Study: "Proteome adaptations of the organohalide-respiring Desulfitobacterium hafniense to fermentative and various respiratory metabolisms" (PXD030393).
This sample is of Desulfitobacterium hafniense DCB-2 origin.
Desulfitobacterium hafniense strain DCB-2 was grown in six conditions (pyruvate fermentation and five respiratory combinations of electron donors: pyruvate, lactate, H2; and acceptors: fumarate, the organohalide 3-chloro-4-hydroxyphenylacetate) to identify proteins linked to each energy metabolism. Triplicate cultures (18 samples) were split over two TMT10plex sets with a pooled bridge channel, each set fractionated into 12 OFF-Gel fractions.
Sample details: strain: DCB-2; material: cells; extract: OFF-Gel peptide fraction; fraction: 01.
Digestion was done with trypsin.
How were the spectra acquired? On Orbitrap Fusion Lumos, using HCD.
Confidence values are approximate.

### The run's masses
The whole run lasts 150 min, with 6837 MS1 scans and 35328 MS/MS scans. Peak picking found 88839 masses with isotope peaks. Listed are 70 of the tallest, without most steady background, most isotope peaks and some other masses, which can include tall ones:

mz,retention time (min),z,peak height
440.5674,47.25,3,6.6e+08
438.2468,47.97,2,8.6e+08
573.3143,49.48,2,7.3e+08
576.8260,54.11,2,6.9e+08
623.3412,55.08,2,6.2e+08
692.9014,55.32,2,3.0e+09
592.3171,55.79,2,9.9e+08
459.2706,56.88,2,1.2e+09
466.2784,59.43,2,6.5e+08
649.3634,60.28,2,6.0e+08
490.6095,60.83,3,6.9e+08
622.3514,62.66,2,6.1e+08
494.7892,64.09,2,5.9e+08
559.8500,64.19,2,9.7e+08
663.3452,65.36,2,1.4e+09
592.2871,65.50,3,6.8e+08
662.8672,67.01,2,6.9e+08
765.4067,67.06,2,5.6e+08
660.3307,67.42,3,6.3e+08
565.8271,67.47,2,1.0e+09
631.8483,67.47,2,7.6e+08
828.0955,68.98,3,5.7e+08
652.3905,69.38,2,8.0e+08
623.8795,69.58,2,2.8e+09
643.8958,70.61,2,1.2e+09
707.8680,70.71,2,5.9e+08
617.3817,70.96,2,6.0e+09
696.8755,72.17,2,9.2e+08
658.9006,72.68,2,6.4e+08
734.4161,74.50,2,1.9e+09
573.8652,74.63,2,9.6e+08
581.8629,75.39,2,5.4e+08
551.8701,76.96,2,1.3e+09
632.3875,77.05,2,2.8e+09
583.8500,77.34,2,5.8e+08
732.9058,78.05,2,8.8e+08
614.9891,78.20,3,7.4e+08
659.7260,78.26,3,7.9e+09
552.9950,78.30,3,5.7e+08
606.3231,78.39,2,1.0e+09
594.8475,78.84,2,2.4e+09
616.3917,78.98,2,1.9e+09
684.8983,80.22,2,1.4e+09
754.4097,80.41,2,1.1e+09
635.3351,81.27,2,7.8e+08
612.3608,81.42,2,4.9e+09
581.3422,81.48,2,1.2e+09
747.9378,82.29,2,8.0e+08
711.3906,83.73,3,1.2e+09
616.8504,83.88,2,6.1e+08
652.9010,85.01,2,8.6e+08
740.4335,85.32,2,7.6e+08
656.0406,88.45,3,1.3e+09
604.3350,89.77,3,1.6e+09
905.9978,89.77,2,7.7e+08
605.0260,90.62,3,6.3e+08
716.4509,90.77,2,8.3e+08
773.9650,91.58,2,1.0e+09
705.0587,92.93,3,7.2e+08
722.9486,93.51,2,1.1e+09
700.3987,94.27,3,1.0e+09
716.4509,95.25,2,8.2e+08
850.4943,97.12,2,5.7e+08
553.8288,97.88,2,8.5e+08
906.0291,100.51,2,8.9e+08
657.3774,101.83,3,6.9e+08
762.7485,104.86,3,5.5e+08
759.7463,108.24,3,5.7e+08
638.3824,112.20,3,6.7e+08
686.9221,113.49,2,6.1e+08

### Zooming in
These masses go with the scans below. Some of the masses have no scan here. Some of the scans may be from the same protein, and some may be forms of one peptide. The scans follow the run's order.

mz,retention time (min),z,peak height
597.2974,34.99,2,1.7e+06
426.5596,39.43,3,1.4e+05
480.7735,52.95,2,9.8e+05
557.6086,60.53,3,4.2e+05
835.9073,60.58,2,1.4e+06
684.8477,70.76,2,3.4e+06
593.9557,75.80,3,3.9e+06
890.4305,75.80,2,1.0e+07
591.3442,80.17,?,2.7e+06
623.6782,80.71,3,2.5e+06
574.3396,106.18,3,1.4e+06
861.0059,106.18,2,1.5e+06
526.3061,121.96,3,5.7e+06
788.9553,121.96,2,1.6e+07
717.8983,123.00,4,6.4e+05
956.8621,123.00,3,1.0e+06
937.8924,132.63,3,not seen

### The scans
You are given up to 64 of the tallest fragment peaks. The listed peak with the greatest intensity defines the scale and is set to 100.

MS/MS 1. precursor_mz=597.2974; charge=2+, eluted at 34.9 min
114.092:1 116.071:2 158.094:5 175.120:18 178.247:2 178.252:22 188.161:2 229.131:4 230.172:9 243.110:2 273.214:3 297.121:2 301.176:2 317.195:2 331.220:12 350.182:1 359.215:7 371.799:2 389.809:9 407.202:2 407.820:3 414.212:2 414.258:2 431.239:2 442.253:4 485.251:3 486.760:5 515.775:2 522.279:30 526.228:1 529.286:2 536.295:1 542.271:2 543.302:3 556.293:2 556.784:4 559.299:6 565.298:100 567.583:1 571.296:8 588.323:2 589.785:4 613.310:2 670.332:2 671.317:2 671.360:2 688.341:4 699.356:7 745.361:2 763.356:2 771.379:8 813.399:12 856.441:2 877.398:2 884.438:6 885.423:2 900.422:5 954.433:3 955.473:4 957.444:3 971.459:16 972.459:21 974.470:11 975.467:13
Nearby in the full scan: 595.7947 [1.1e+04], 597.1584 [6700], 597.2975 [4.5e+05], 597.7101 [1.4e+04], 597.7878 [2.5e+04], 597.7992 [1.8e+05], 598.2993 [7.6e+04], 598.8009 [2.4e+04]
Call: [TMT6plex]-EM[Oxidation]EQNAAR
Match probability: 0.99
Not ruled out: none in contention
Fragment ions: 175.120 [y1], 317.195 [y3], 431.239 [y4], 559.299 [y5], 688.341 [y6], 359.215 [b1], 763.356 [b4], 877.398 [b5], 158.094 [y1-NH3], 229.131 [y2-NH3], 414.212 [y4-NH3], 542.271 [y5-NH3], 670.332 [y6-H2O], 671.317 [y6-NH3], 771.379 [y7-CH4SO], 442.253 [b2-CH4SO], 571.296 [b3-CH4SO], 699.356 [b4-CH4SO], 813.399 [b5-CH4SO], 884.438 [b6-CH4SO], 955.473 [b7-CH4SO], 331.220 [a1], 565.298 [p-CH4SO²⁺], 230.172 [whole tag]

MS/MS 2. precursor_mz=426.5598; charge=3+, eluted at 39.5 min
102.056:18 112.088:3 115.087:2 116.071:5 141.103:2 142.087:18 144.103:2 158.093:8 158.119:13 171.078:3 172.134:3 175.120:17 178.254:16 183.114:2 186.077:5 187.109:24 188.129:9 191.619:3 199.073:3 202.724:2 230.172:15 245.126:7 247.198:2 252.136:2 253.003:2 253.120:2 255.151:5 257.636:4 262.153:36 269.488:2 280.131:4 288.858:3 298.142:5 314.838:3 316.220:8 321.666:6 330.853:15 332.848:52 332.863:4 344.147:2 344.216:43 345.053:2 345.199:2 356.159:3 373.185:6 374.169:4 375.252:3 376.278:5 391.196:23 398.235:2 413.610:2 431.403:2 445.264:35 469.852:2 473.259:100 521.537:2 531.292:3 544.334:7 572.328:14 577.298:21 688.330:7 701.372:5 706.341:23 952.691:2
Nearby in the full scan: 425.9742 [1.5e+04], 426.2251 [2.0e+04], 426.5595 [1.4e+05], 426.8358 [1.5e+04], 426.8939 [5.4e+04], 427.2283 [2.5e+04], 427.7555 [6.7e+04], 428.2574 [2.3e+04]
Call: unidentified

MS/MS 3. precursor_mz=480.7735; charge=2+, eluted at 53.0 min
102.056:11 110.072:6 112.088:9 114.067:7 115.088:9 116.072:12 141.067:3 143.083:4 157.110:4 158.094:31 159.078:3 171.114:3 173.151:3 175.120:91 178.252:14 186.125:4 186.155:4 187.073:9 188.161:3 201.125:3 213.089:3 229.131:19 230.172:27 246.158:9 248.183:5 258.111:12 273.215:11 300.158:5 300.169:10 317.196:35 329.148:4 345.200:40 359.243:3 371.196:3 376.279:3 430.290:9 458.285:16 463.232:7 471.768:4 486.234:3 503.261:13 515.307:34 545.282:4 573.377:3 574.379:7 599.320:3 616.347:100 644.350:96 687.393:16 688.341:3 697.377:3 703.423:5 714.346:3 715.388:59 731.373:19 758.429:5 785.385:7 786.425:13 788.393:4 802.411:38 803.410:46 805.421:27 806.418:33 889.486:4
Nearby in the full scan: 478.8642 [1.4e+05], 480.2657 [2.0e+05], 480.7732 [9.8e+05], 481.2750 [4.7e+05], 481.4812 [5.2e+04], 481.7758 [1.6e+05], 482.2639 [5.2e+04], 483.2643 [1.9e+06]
Call: not identified

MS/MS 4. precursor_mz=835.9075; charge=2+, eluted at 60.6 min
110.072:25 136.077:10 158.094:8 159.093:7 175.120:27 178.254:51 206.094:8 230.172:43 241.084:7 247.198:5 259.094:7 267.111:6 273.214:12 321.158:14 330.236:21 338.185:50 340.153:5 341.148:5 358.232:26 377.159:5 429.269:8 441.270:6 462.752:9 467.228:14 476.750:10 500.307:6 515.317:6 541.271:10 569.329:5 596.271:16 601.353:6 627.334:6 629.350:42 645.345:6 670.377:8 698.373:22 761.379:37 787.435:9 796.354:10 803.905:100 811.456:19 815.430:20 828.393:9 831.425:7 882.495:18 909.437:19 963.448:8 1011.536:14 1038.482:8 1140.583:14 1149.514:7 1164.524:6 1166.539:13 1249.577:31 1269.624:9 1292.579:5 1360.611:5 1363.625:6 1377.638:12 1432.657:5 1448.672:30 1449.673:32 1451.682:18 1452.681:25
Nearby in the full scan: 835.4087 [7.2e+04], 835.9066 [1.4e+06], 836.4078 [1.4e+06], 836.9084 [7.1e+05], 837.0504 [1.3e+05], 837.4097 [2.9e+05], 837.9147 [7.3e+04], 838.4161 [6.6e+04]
Call: [TMT6plex]-QM[Oxidation]QELAEEEYR
Match probability: 0.99
Not ruled out: none in contention
Fragment ions: 175.120 [y1], 338.185 [y2], 467.228 [y3], 596.271 [y4], 796.354 [y6], 909.437 [y7], 1038.482 [y8], 1166.539 [y9], 358.232 [b1], 158.094 [y1-NH3], 321.158 [y2-NH3], 1149.514 [y9-NH3], 1249.577 [y10-CH4SO], 441.270 [b2-CH4SO], 569.329 [b3-CH4SO], 698.373 [b4-CH4SO], 811.456 [b5-CH4SO], 882.495 [b6-CH4SO], 1011.536 [b7-CH4SO], 1140.583 [b8-CH4SO], 1269.624 [b9-CH4SO], 330.236 [a1], 803.905 [p-CH4SO²⁺], 136.077 [Y immonium], 230.172 [whole tag]

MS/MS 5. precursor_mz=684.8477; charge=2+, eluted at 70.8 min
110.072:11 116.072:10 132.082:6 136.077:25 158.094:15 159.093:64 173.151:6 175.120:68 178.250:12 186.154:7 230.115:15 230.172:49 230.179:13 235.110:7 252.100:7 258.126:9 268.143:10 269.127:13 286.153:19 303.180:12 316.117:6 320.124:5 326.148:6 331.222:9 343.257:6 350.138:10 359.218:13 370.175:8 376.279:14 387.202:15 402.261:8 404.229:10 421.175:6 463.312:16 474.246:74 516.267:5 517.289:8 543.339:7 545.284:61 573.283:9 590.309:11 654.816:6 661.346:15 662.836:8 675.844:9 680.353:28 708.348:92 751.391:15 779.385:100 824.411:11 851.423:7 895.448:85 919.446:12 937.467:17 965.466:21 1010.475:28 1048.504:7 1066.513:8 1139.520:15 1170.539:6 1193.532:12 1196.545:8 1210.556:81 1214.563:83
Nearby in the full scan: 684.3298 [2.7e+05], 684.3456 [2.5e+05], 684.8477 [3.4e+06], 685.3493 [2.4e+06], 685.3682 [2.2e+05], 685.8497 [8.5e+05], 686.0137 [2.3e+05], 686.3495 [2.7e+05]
Call: [TMT6plex]-EDAYAWTQR
Match probability: 0.99
Not ruled out: none in contention
Fragment ions: 175.120 [y1], 303.180 [y2], 404.229 [y3], 590.309 [y4], 661.346 [y5], 824.411 [y6], 895.448 [y7], 1010.475 [y8], 359.218 [b1], 474.246 [b2], 545.284 [b3], 708.348 [b4], 779.385 [b5], 965.466 [b6], 1066.513 [b7], 158.094 [y1-NH3], 286.153 [y2-NH3], 387.202 [y3-NH3], 573.283 [y4-NH3], 1048.504 [b7-H2O], 331.222 [a1], 517.289 [a3], 680.353 [a4], 751.391 [a5], 937.467 [a6], 675.844 [p-H2O²⁺], 230.115 [int(TQ)], 235.110 [int(AY)], 258.126 [int(AW)], 350.138 [int(DAY)], 421.175 [int(DAYA)], 136.077 [Y immonium], 159.093 [W immonium], 230.172 [whole tag]

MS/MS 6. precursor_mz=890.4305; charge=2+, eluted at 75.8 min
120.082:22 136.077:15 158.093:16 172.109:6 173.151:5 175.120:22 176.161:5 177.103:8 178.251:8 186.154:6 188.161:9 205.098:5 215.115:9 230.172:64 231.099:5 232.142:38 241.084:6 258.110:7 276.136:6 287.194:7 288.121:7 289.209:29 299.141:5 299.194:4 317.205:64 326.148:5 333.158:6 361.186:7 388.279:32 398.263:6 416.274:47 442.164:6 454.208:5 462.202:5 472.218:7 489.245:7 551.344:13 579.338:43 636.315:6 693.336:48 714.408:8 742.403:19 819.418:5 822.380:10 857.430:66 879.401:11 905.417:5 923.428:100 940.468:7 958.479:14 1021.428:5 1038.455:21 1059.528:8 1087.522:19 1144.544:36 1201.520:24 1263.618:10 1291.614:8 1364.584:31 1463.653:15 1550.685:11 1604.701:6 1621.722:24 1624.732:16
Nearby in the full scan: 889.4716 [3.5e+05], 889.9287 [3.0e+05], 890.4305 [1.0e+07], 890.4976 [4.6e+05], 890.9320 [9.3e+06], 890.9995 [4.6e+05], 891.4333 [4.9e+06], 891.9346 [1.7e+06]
Call: [TMT6plex]-SVYYDTEGFQEGR
Match probability: 0.99
Not ruled out: none in contention
Fragment ions: 175.120 [y1], 232.142 [y2], 361.186 [y3], 489.245 [y4], 636.315 [y5], 693.336 [y6], 822.380 [y7], 923.428 [y8], 1038.455 [y9], 1201.520 [y10], 1364.584 [y11], 1463.653 [y12], 317.205 [b1], 416.274 [b2], 579.338 [b3], 742.403 [b4], 857.430 [b5], 958.479 [b6], 1087.522 [b7], 1144.544 [b8], 1291.614 [b9], 158.093 [y1-NH3], 215.115 [y2-NH3], 472.218 [y4-NH3], 905.417 [y8-H2O], 1021.428 [y9-NH3], 398.263 [b2-H2O], 940.468 [b6-H2O], 289.209 [a1], 388.279 [a2], 551.344 [a3], 714.408 [a4], 1059.528 [a7], 1263.618 [a9], 177.103 [int(GF-CO)], 205.098 [int(GF)], 231.099 [int(TE)], 258.110 [int(QE)], 276.136 [int(FQ)], 288.121 [int(TEG)], 333.158 [int(GFQ)], 442.164 [int(YYD)], 462.202 [int(EGFQ)], 120.082 [F immonium], 136.077 [Y immonium], 230.172 [whole tag]

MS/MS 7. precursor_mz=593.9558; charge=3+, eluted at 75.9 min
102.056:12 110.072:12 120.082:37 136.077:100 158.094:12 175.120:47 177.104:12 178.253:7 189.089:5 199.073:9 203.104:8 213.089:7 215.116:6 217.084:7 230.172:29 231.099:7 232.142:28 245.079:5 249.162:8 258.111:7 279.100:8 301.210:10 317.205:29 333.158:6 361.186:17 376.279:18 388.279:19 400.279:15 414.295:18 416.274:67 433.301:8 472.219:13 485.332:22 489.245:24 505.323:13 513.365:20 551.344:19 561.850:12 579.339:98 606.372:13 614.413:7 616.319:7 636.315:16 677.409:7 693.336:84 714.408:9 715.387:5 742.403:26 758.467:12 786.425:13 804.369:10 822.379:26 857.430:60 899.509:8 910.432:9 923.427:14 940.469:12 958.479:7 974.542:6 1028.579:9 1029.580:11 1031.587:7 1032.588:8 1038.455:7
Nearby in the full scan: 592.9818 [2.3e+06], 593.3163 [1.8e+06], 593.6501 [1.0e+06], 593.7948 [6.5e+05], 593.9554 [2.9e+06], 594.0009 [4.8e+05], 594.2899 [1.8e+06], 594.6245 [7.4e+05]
Same neutral mass as scan 6, in a different charge state and at about the same time. Shared peaks include scan 6's y2, y3, y4, y5, y6, y7, y8 and y9.
Call: [TMT6plex]-SVYYDTEGFQEGR
Match probability: 0.99
Not ruled out: none in contention
Fragment ions: 175.120 [y1], 232.142 [y2], 361.186 [y3], 489.245 [y4], 636.315 [y5], 693.336 [y6], 822.379 [y7], 923.427 [y8], 1038.455 [y9], 317.205 [b1], 416.274 [b2], 579.339 [b3], 742.403 [b4], 857.430 [b5], 958.479 [b6], 158.094 [y1-NH3], 215.116 [y2-NH3], 472.219 [y4-NH3], 804.369 [y7-H2O], 940.469 [b6-H2O], 388.279 [a2], 551.344 [a3], 714.408 [a4], 189.089 [int(DT-CO)], 199.073 [int(DT-H2O)], 203.104 [int(TE-CO)], 213.089 [int(TE-H2O)], 217.084 [int(DT)], 231.099 [int(TE)], 258.111 [int(QE)], 279.100 [int(YD)], 333.158 [int(GFQ)], 102.056 [E immonium], 120.082 [F immonium], 136.077 [Y immonium], 230.172 [whole tag]

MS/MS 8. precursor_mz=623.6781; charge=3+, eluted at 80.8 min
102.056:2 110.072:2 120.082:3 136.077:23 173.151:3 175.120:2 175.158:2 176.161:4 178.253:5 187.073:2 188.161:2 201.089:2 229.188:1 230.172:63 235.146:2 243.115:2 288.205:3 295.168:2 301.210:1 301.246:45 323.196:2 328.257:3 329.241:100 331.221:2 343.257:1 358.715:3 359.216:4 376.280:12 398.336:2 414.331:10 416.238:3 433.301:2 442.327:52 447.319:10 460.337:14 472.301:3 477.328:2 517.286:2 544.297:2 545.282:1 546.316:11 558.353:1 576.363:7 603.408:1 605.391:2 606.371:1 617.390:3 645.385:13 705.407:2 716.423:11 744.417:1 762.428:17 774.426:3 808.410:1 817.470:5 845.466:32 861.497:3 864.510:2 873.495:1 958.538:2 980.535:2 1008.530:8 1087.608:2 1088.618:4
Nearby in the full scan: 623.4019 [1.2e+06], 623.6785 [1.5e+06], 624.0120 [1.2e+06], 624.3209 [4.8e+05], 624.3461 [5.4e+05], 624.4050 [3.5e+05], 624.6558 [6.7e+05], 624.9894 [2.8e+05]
Call: [TMT6plex]-TTNVAEYVGEEAK[TMT6plex]
Match probability: 0.99
Not ruled out: none in contention
Fragment ions: 376.280 [y1], 447.319 [y2], 576.363 [y3], 705.407 [y4], 762.428 [y5], 861.497 [y6], 331.221 [b1], 546.316 [b3], 645.385 [b4], 716.423 [b5], 845.466 [b6], 1008.530 [b7], 558.353 [y3-H2O], 744.417 [y5-H2O], 617.390 [a4], 817.470 [a6], 980.535 [a7], 102.056 [E immonium], 136.077 [Y immonium], 230.172 [whole tag]

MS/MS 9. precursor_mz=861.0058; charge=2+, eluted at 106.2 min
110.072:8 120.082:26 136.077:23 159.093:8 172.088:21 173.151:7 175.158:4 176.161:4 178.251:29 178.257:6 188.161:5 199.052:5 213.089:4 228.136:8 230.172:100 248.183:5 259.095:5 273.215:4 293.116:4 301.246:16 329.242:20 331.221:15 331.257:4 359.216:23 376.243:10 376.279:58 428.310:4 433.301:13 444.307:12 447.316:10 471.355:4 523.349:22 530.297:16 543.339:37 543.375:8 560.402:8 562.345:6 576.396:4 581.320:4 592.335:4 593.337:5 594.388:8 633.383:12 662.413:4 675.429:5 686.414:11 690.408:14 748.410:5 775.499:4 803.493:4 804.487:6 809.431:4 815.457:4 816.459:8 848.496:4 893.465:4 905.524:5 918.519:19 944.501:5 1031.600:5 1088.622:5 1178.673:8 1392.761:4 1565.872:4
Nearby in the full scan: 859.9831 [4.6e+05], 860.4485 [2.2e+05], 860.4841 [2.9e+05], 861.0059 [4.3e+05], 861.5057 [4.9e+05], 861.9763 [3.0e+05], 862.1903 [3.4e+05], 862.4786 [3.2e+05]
Call: [TMT6plex]-VVDFIGIDAEGK[TMT6plex]
Match probability: 0.99
Not ruled out: none in contention
Fragment ions: 376.279 [y1], 433.301 [y2], 562.345 [y3], 633.383 [y4], 748.410 [y5], 918.519 [y7], 1031.600 [y8], 1178.673 [y9], 1392.761 [y11], 329.242 [b1], 428.310 [b2], 543.339 [b3], 690.408 [b4], 803.493 [b5], 1088.622 [b8], 301.246 [a1], 662.413 [a4], 775.499 [a5], 120.082 [F immonium], 230.172 [whole tag]

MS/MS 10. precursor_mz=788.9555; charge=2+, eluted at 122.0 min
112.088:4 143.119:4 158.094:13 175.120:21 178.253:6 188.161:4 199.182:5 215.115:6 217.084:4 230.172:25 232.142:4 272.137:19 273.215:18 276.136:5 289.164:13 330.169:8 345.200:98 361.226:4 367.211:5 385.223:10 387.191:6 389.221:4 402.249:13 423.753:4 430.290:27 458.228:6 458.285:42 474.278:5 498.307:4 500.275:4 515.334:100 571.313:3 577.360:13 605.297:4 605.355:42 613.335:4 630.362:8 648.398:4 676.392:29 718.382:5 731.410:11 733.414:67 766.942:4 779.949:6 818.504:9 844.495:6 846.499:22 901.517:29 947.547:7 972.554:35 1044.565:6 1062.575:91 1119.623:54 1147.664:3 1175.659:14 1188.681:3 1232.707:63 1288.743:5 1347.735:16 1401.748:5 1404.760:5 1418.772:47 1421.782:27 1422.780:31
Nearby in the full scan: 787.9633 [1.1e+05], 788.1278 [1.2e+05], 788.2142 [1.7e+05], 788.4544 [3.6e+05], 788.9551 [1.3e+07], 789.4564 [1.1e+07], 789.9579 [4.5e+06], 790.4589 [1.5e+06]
Call: [TMT6plex]-DIFAGITDIIGGR
Match probability: 0.99
Not ruled out: none in contention
Fragment ions: 175.120 [y1], 232.142 [y2], 289.164 [y3], 402.249 [y4], 515.334 [y5], 630.362 [y6], 731.410 [y7], 844.495 [y8], 901.517 [y9], 972.554 [y10], 1119.623 [y11], 1232.707 [y12], 345.200 [b1], 458.285 [b2], 605.355 [b3], 676.392 [b4], 733.414 [b5], 846.499 [b6], 947.547 [b7], 1062.575 [b8], 1175.659 [b9], 1288.743 [b10], 158.094 [y1-NH3], 215.115 [y2-NH3], 272.137 [y3-NH3], 385.223 [y4-NH3], 498.307 [y5-NH3], 613.335 [y6-NH3], 1044.565 [b8-H2O], 430.290 [a2], 577.360 [a3], 648.398 [a4], 818.504 [a6], 1147.664 [a9], 779.949 [p-H2O²⁺], 217.084 [int(TD)], 276.136 [int(FAG)], 330.169 [int(ITD)], 387.191 [int(GITD)], 389.221 [int(IFAG)], 112.088 [R-NH3 immonium], 230.172 [whole tag]

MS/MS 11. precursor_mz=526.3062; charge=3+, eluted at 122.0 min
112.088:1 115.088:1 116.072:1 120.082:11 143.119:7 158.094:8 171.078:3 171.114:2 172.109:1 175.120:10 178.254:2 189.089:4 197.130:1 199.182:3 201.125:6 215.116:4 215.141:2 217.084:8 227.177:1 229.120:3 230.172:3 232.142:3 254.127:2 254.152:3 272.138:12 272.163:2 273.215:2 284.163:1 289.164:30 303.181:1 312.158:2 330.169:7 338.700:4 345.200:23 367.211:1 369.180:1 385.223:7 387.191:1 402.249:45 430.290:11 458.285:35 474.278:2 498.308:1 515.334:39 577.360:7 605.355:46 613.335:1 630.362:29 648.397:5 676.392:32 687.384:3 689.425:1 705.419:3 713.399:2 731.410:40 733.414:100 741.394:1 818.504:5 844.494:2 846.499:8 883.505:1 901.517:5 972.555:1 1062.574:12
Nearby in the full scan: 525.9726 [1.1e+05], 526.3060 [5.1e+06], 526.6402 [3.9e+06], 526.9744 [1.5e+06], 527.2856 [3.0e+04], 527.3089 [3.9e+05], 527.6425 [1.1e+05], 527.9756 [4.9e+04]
The same neutral mass as scan 10, in a different charge state and at about the same time. The peaks in common include scan 10's y3, y4, y5, y6, y7, y8, y9 and y10.
Call: [TMT6plex]-DIFAGITDIIGGR
Match probability: 0.99
Not ruled out: none in contention
Fragment ions: 175.120 [y1], 232.142 [y2], 289.164 [y3], 402.249 [y4], 515.334 [y5], 630.362 [y6], 731.410 [y7], 844.494 [y8], 901.517 [y9], 972.555 [y10], 345.200 [b1], 458.285 [b2], 605.355 [b3], 676.392 [b4], 733.414 [b5], 846.499 [b6], 1062.574 [b8], 158.094 [y1-NH3], 215.116 [y2-NH3], 272.138 [y3-NH3], 385.223 [y4-NH3], 498.308 [y5-NH3], 613.335 [y6-NH3], 713.399 [y7-H2O], 883.505 [y9-H2O], 430.290 [a2], 577.360 [a3], 648.397 [a4], 705.419 [a5], 818.504 [a6], 143.119 [int(GI-CO)], 171.114 [int(GI)], 189.089 [int(TD-CO)], 197.130 [int(IT-H2O)], 199.182 [int(II-CO)], 201.125 [int(DI-CO)], 215.141 [int(IT)], 217.084 [int(TD)], 227.177 [int(II)], 229.120 [int(DI)], 254.152 [int(GIT-H2O)], 272.163 [int(GIT)], 312.158 [int(ITD-H2O)], 330.169 [int(ITD)], 387.191 [int(GITD)], 112.088 [R-NH3 immonium], 120.082 [F immonium], 230.172 [whole tag]

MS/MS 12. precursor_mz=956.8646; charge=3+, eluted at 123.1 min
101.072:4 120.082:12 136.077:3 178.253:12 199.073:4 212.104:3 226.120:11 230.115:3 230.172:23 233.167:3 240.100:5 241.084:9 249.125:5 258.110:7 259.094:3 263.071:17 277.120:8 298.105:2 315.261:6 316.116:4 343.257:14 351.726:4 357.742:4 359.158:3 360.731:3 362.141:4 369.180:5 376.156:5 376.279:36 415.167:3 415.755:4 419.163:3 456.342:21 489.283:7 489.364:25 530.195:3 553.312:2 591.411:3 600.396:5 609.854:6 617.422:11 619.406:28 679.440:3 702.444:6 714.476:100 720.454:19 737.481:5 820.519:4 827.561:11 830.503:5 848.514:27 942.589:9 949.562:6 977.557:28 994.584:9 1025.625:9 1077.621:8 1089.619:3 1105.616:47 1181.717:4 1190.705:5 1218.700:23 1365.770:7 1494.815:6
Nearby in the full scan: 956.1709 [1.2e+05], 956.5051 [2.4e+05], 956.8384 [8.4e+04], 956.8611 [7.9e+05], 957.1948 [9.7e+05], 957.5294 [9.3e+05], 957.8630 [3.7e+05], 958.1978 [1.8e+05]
Call: [TMT6plex]-LLYTQEQLFEEGVM[Oxidation]DLPQIK[TMT6plex]
Match probability: 0.99
Not ruled out: none in contention
Fragment ions: 376.279 [y1], 489.364 [y2], 617.422 [y3], 714.476 [y4], 357.742 [y4²⁺], 827.561 [y5], 942.589 [y6], 1089.619 [y7], 343.257 [b1], 456.342 [b2], 619.406 [b3], 720.454 [b4], 848.514 [b5], 977.557 [b6], 1105.616 [b7], 1218.700 [b8], 1365.770 [b9], 1494.815 [b10], 600.396 [y3-NH3], 1025.625 [y7-CH4SO], 1181.717 [y9-CH4SO], 702.444 [b4-H2O], 830.503 [b5-H2O], 315.261 [a1], 591.411 [a3], 820.519 [a5], 949.562 [a6], 1077.621 [a7], 1190.705 [a8], 212.104 [int(TQ-H2O)], 226.120 [int(PQ)], 230.115 [int(TQ)], 240.100 [int(QE-H2O)], 241.084 [int(EE-H2O)], 249.125 [int(FE-CO)], 258.110 [int(QE)], 259.094 [int(EE)], 263.071 [int(M[Oxidation]D)], 277.120 [int(FE)], 298.105 [int(EEG-H2O)], 316.116 [int(EEG)], 359.158 [int(TQE)], 362.141 [int(VM[Oxidation]D)], 376.156 [int(M[Oxidation]DL)], 419.163 [int(GVM[Oxidation]D)], 101.072 [Q immonium], 120.082 [F immonium], 136.077 [Y immonium], 230.172 [whole tag]

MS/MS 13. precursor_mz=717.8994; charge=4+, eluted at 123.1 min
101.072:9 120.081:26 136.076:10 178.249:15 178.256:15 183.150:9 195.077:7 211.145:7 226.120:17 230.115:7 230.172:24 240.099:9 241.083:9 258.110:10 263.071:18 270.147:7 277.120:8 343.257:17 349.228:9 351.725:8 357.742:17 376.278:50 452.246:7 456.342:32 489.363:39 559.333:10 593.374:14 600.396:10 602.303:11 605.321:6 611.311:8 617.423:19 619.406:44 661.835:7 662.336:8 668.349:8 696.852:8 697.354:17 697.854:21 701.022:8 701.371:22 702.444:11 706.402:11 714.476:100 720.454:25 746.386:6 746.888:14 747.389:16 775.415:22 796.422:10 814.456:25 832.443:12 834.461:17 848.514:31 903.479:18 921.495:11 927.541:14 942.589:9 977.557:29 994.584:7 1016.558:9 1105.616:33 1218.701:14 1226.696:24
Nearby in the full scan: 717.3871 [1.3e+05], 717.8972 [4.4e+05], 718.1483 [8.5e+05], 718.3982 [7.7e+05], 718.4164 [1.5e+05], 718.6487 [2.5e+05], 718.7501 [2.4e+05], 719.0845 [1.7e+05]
The same neutral mass as scan 12, at another charge and at about the same time. Shared peaks include that scan's b7, b8, y1, y2, y3, y4, y4²⁺ and y6.
Call: [TMT6plex]-LLYTQEQLFEEGVM[Oxidation]DLPQIK[TMT6plex]
Match probability: 0.99
Not ruled out: none in contention
Fragment ions: 376.278 [y1], 489.363 [y2], 617.423 [y3], 714.476 [y4], 357.742 [y4²⁺], 942.589 [y6], 343.257 [b1], 456.342 [b2], 619.406 [b3], 720.454 [b4], 848.514 [b5], 977.557 [b6], 1105.616 [b7], 1218.701 [b8], 600.396 [y3-NH3], 349.228 [y4-NH3²⁺], 702.444 [b4-H2O], 183.150 [int(LP-CO)], 211.145 [int(LP)], 226.120 [int(PQ)], 230.115 [int(TQ)], 240.099 [int(QE-H2O)], 258.110 [int(QE)], 263.071 [int(M[Oxidation]D)], 277.120 [int(FE)], 101.072 [Q immonium], 120.081 [F immonium], 136.076 [Y immonium], 230.172 [whole tag]

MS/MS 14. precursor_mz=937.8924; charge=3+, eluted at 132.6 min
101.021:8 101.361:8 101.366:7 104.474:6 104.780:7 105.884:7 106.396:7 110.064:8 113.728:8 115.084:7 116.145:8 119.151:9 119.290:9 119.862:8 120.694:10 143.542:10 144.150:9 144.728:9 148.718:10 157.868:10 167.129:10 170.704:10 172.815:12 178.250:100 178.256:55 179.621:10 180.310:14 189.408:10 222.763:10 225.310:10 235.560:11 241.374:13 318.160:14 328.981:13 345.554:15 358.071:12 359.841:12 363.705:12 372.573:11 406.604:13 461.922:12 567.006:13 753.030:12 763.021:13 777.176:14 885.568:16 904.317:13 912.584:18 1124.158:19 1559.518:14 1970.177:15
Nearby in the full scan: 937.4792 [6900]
Call: unassigned

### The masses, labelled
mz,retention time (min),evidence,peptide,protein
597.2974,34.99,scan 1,[TMT6plex]-EM[Oxidation]EQNAAR,Dhaf_3855
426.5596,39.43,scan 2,unknown,-
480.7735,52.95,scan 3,unknown,-
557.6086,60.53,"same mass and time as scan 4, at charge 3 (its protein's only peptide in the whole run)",[TMT6plex]-QM[Oxidation]QELAEEEYR,DNA alkylation repair protein (B8FSJ8) (rests on one peptide)
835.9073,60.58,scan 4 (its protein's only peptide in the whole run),[TMT6plex]-QM[Oxidation]QELAEEEYR,DNA alkylation repair protein (B8FSJ8) (rests on one peptide)
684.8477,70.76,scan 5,[TMT6plex]-EDAYAWTQR,Adenylosuccinate lyase (B8FP00)
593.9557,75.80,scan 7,[TMT6plex]-SVYYDTEGFQEGR,Histone deacetylase superfamily (B8FWE7)
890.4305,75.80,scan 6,[TMT6plex]-SVYYDTEGFQEGR,Histone deacetylase superfamily (B8FWE7)
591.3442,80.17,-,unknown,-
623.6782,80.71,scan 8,[TMT6plex]-TTNVAEYVGEEAK[TMT6plex],Adenylosuccinate lyase (B8FP00)
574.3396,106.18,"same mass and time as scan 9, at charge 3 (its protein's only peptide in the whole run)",[TMT6plex]-VVDFIGIDAEGK[TMT6plex],Phosphodiester glycosidase domain-containing protein (B8FX84) (rests on one peptide)
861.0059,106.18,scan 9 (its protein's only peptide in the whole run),[TMT6plex]-VVDFIGIDAEGK[TMT6plex],Phosphodiester glycosidase domain-containing protein (B8FX84) (rests on one peptide)
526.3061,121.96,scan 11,[TMT6plex]-DIFAGITDIIGGR,Dhaf_3855
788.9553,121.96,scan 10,[TMT6plex]-DIFAGITDIIGGR,Dhaf_3855
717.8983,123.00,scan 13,[TMT6plex]-LLYTQEQLFEEGVM[Oxidation]DLPQIK[TMT6plex],Histone deacetylase superfamily (B8FWE7)
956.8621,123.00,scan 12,[TMT6plex]-LLYTQEQLFEEGVM[Oxidation]DLPQIK[TMT6plex],Histone deacetylase superfamily (B8FWE7)
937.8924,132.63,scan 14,unknown,-

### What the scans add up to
- Scans 1, 10 and 11: 2 peptides of UPF0145 protein Dhaf_3855 (Dhaf_3855, B8FS83). These scans cover residues 34-46 and 64-71 of its 106 residues.
- Scans 5 and 8: 2 peptides of Adenylosuccinate lyase (Dhaf_1473, B8FP00). These scans cover residues 74-86 and 369-377 of its 431 residues.
- Scans 6, 7, 12 and 13: 2 peptides of Histone deacetylase superfamily (Dhaf_2733, B8FWE7). These scans cover residues 27-46 and 349-361 of its 441 residues.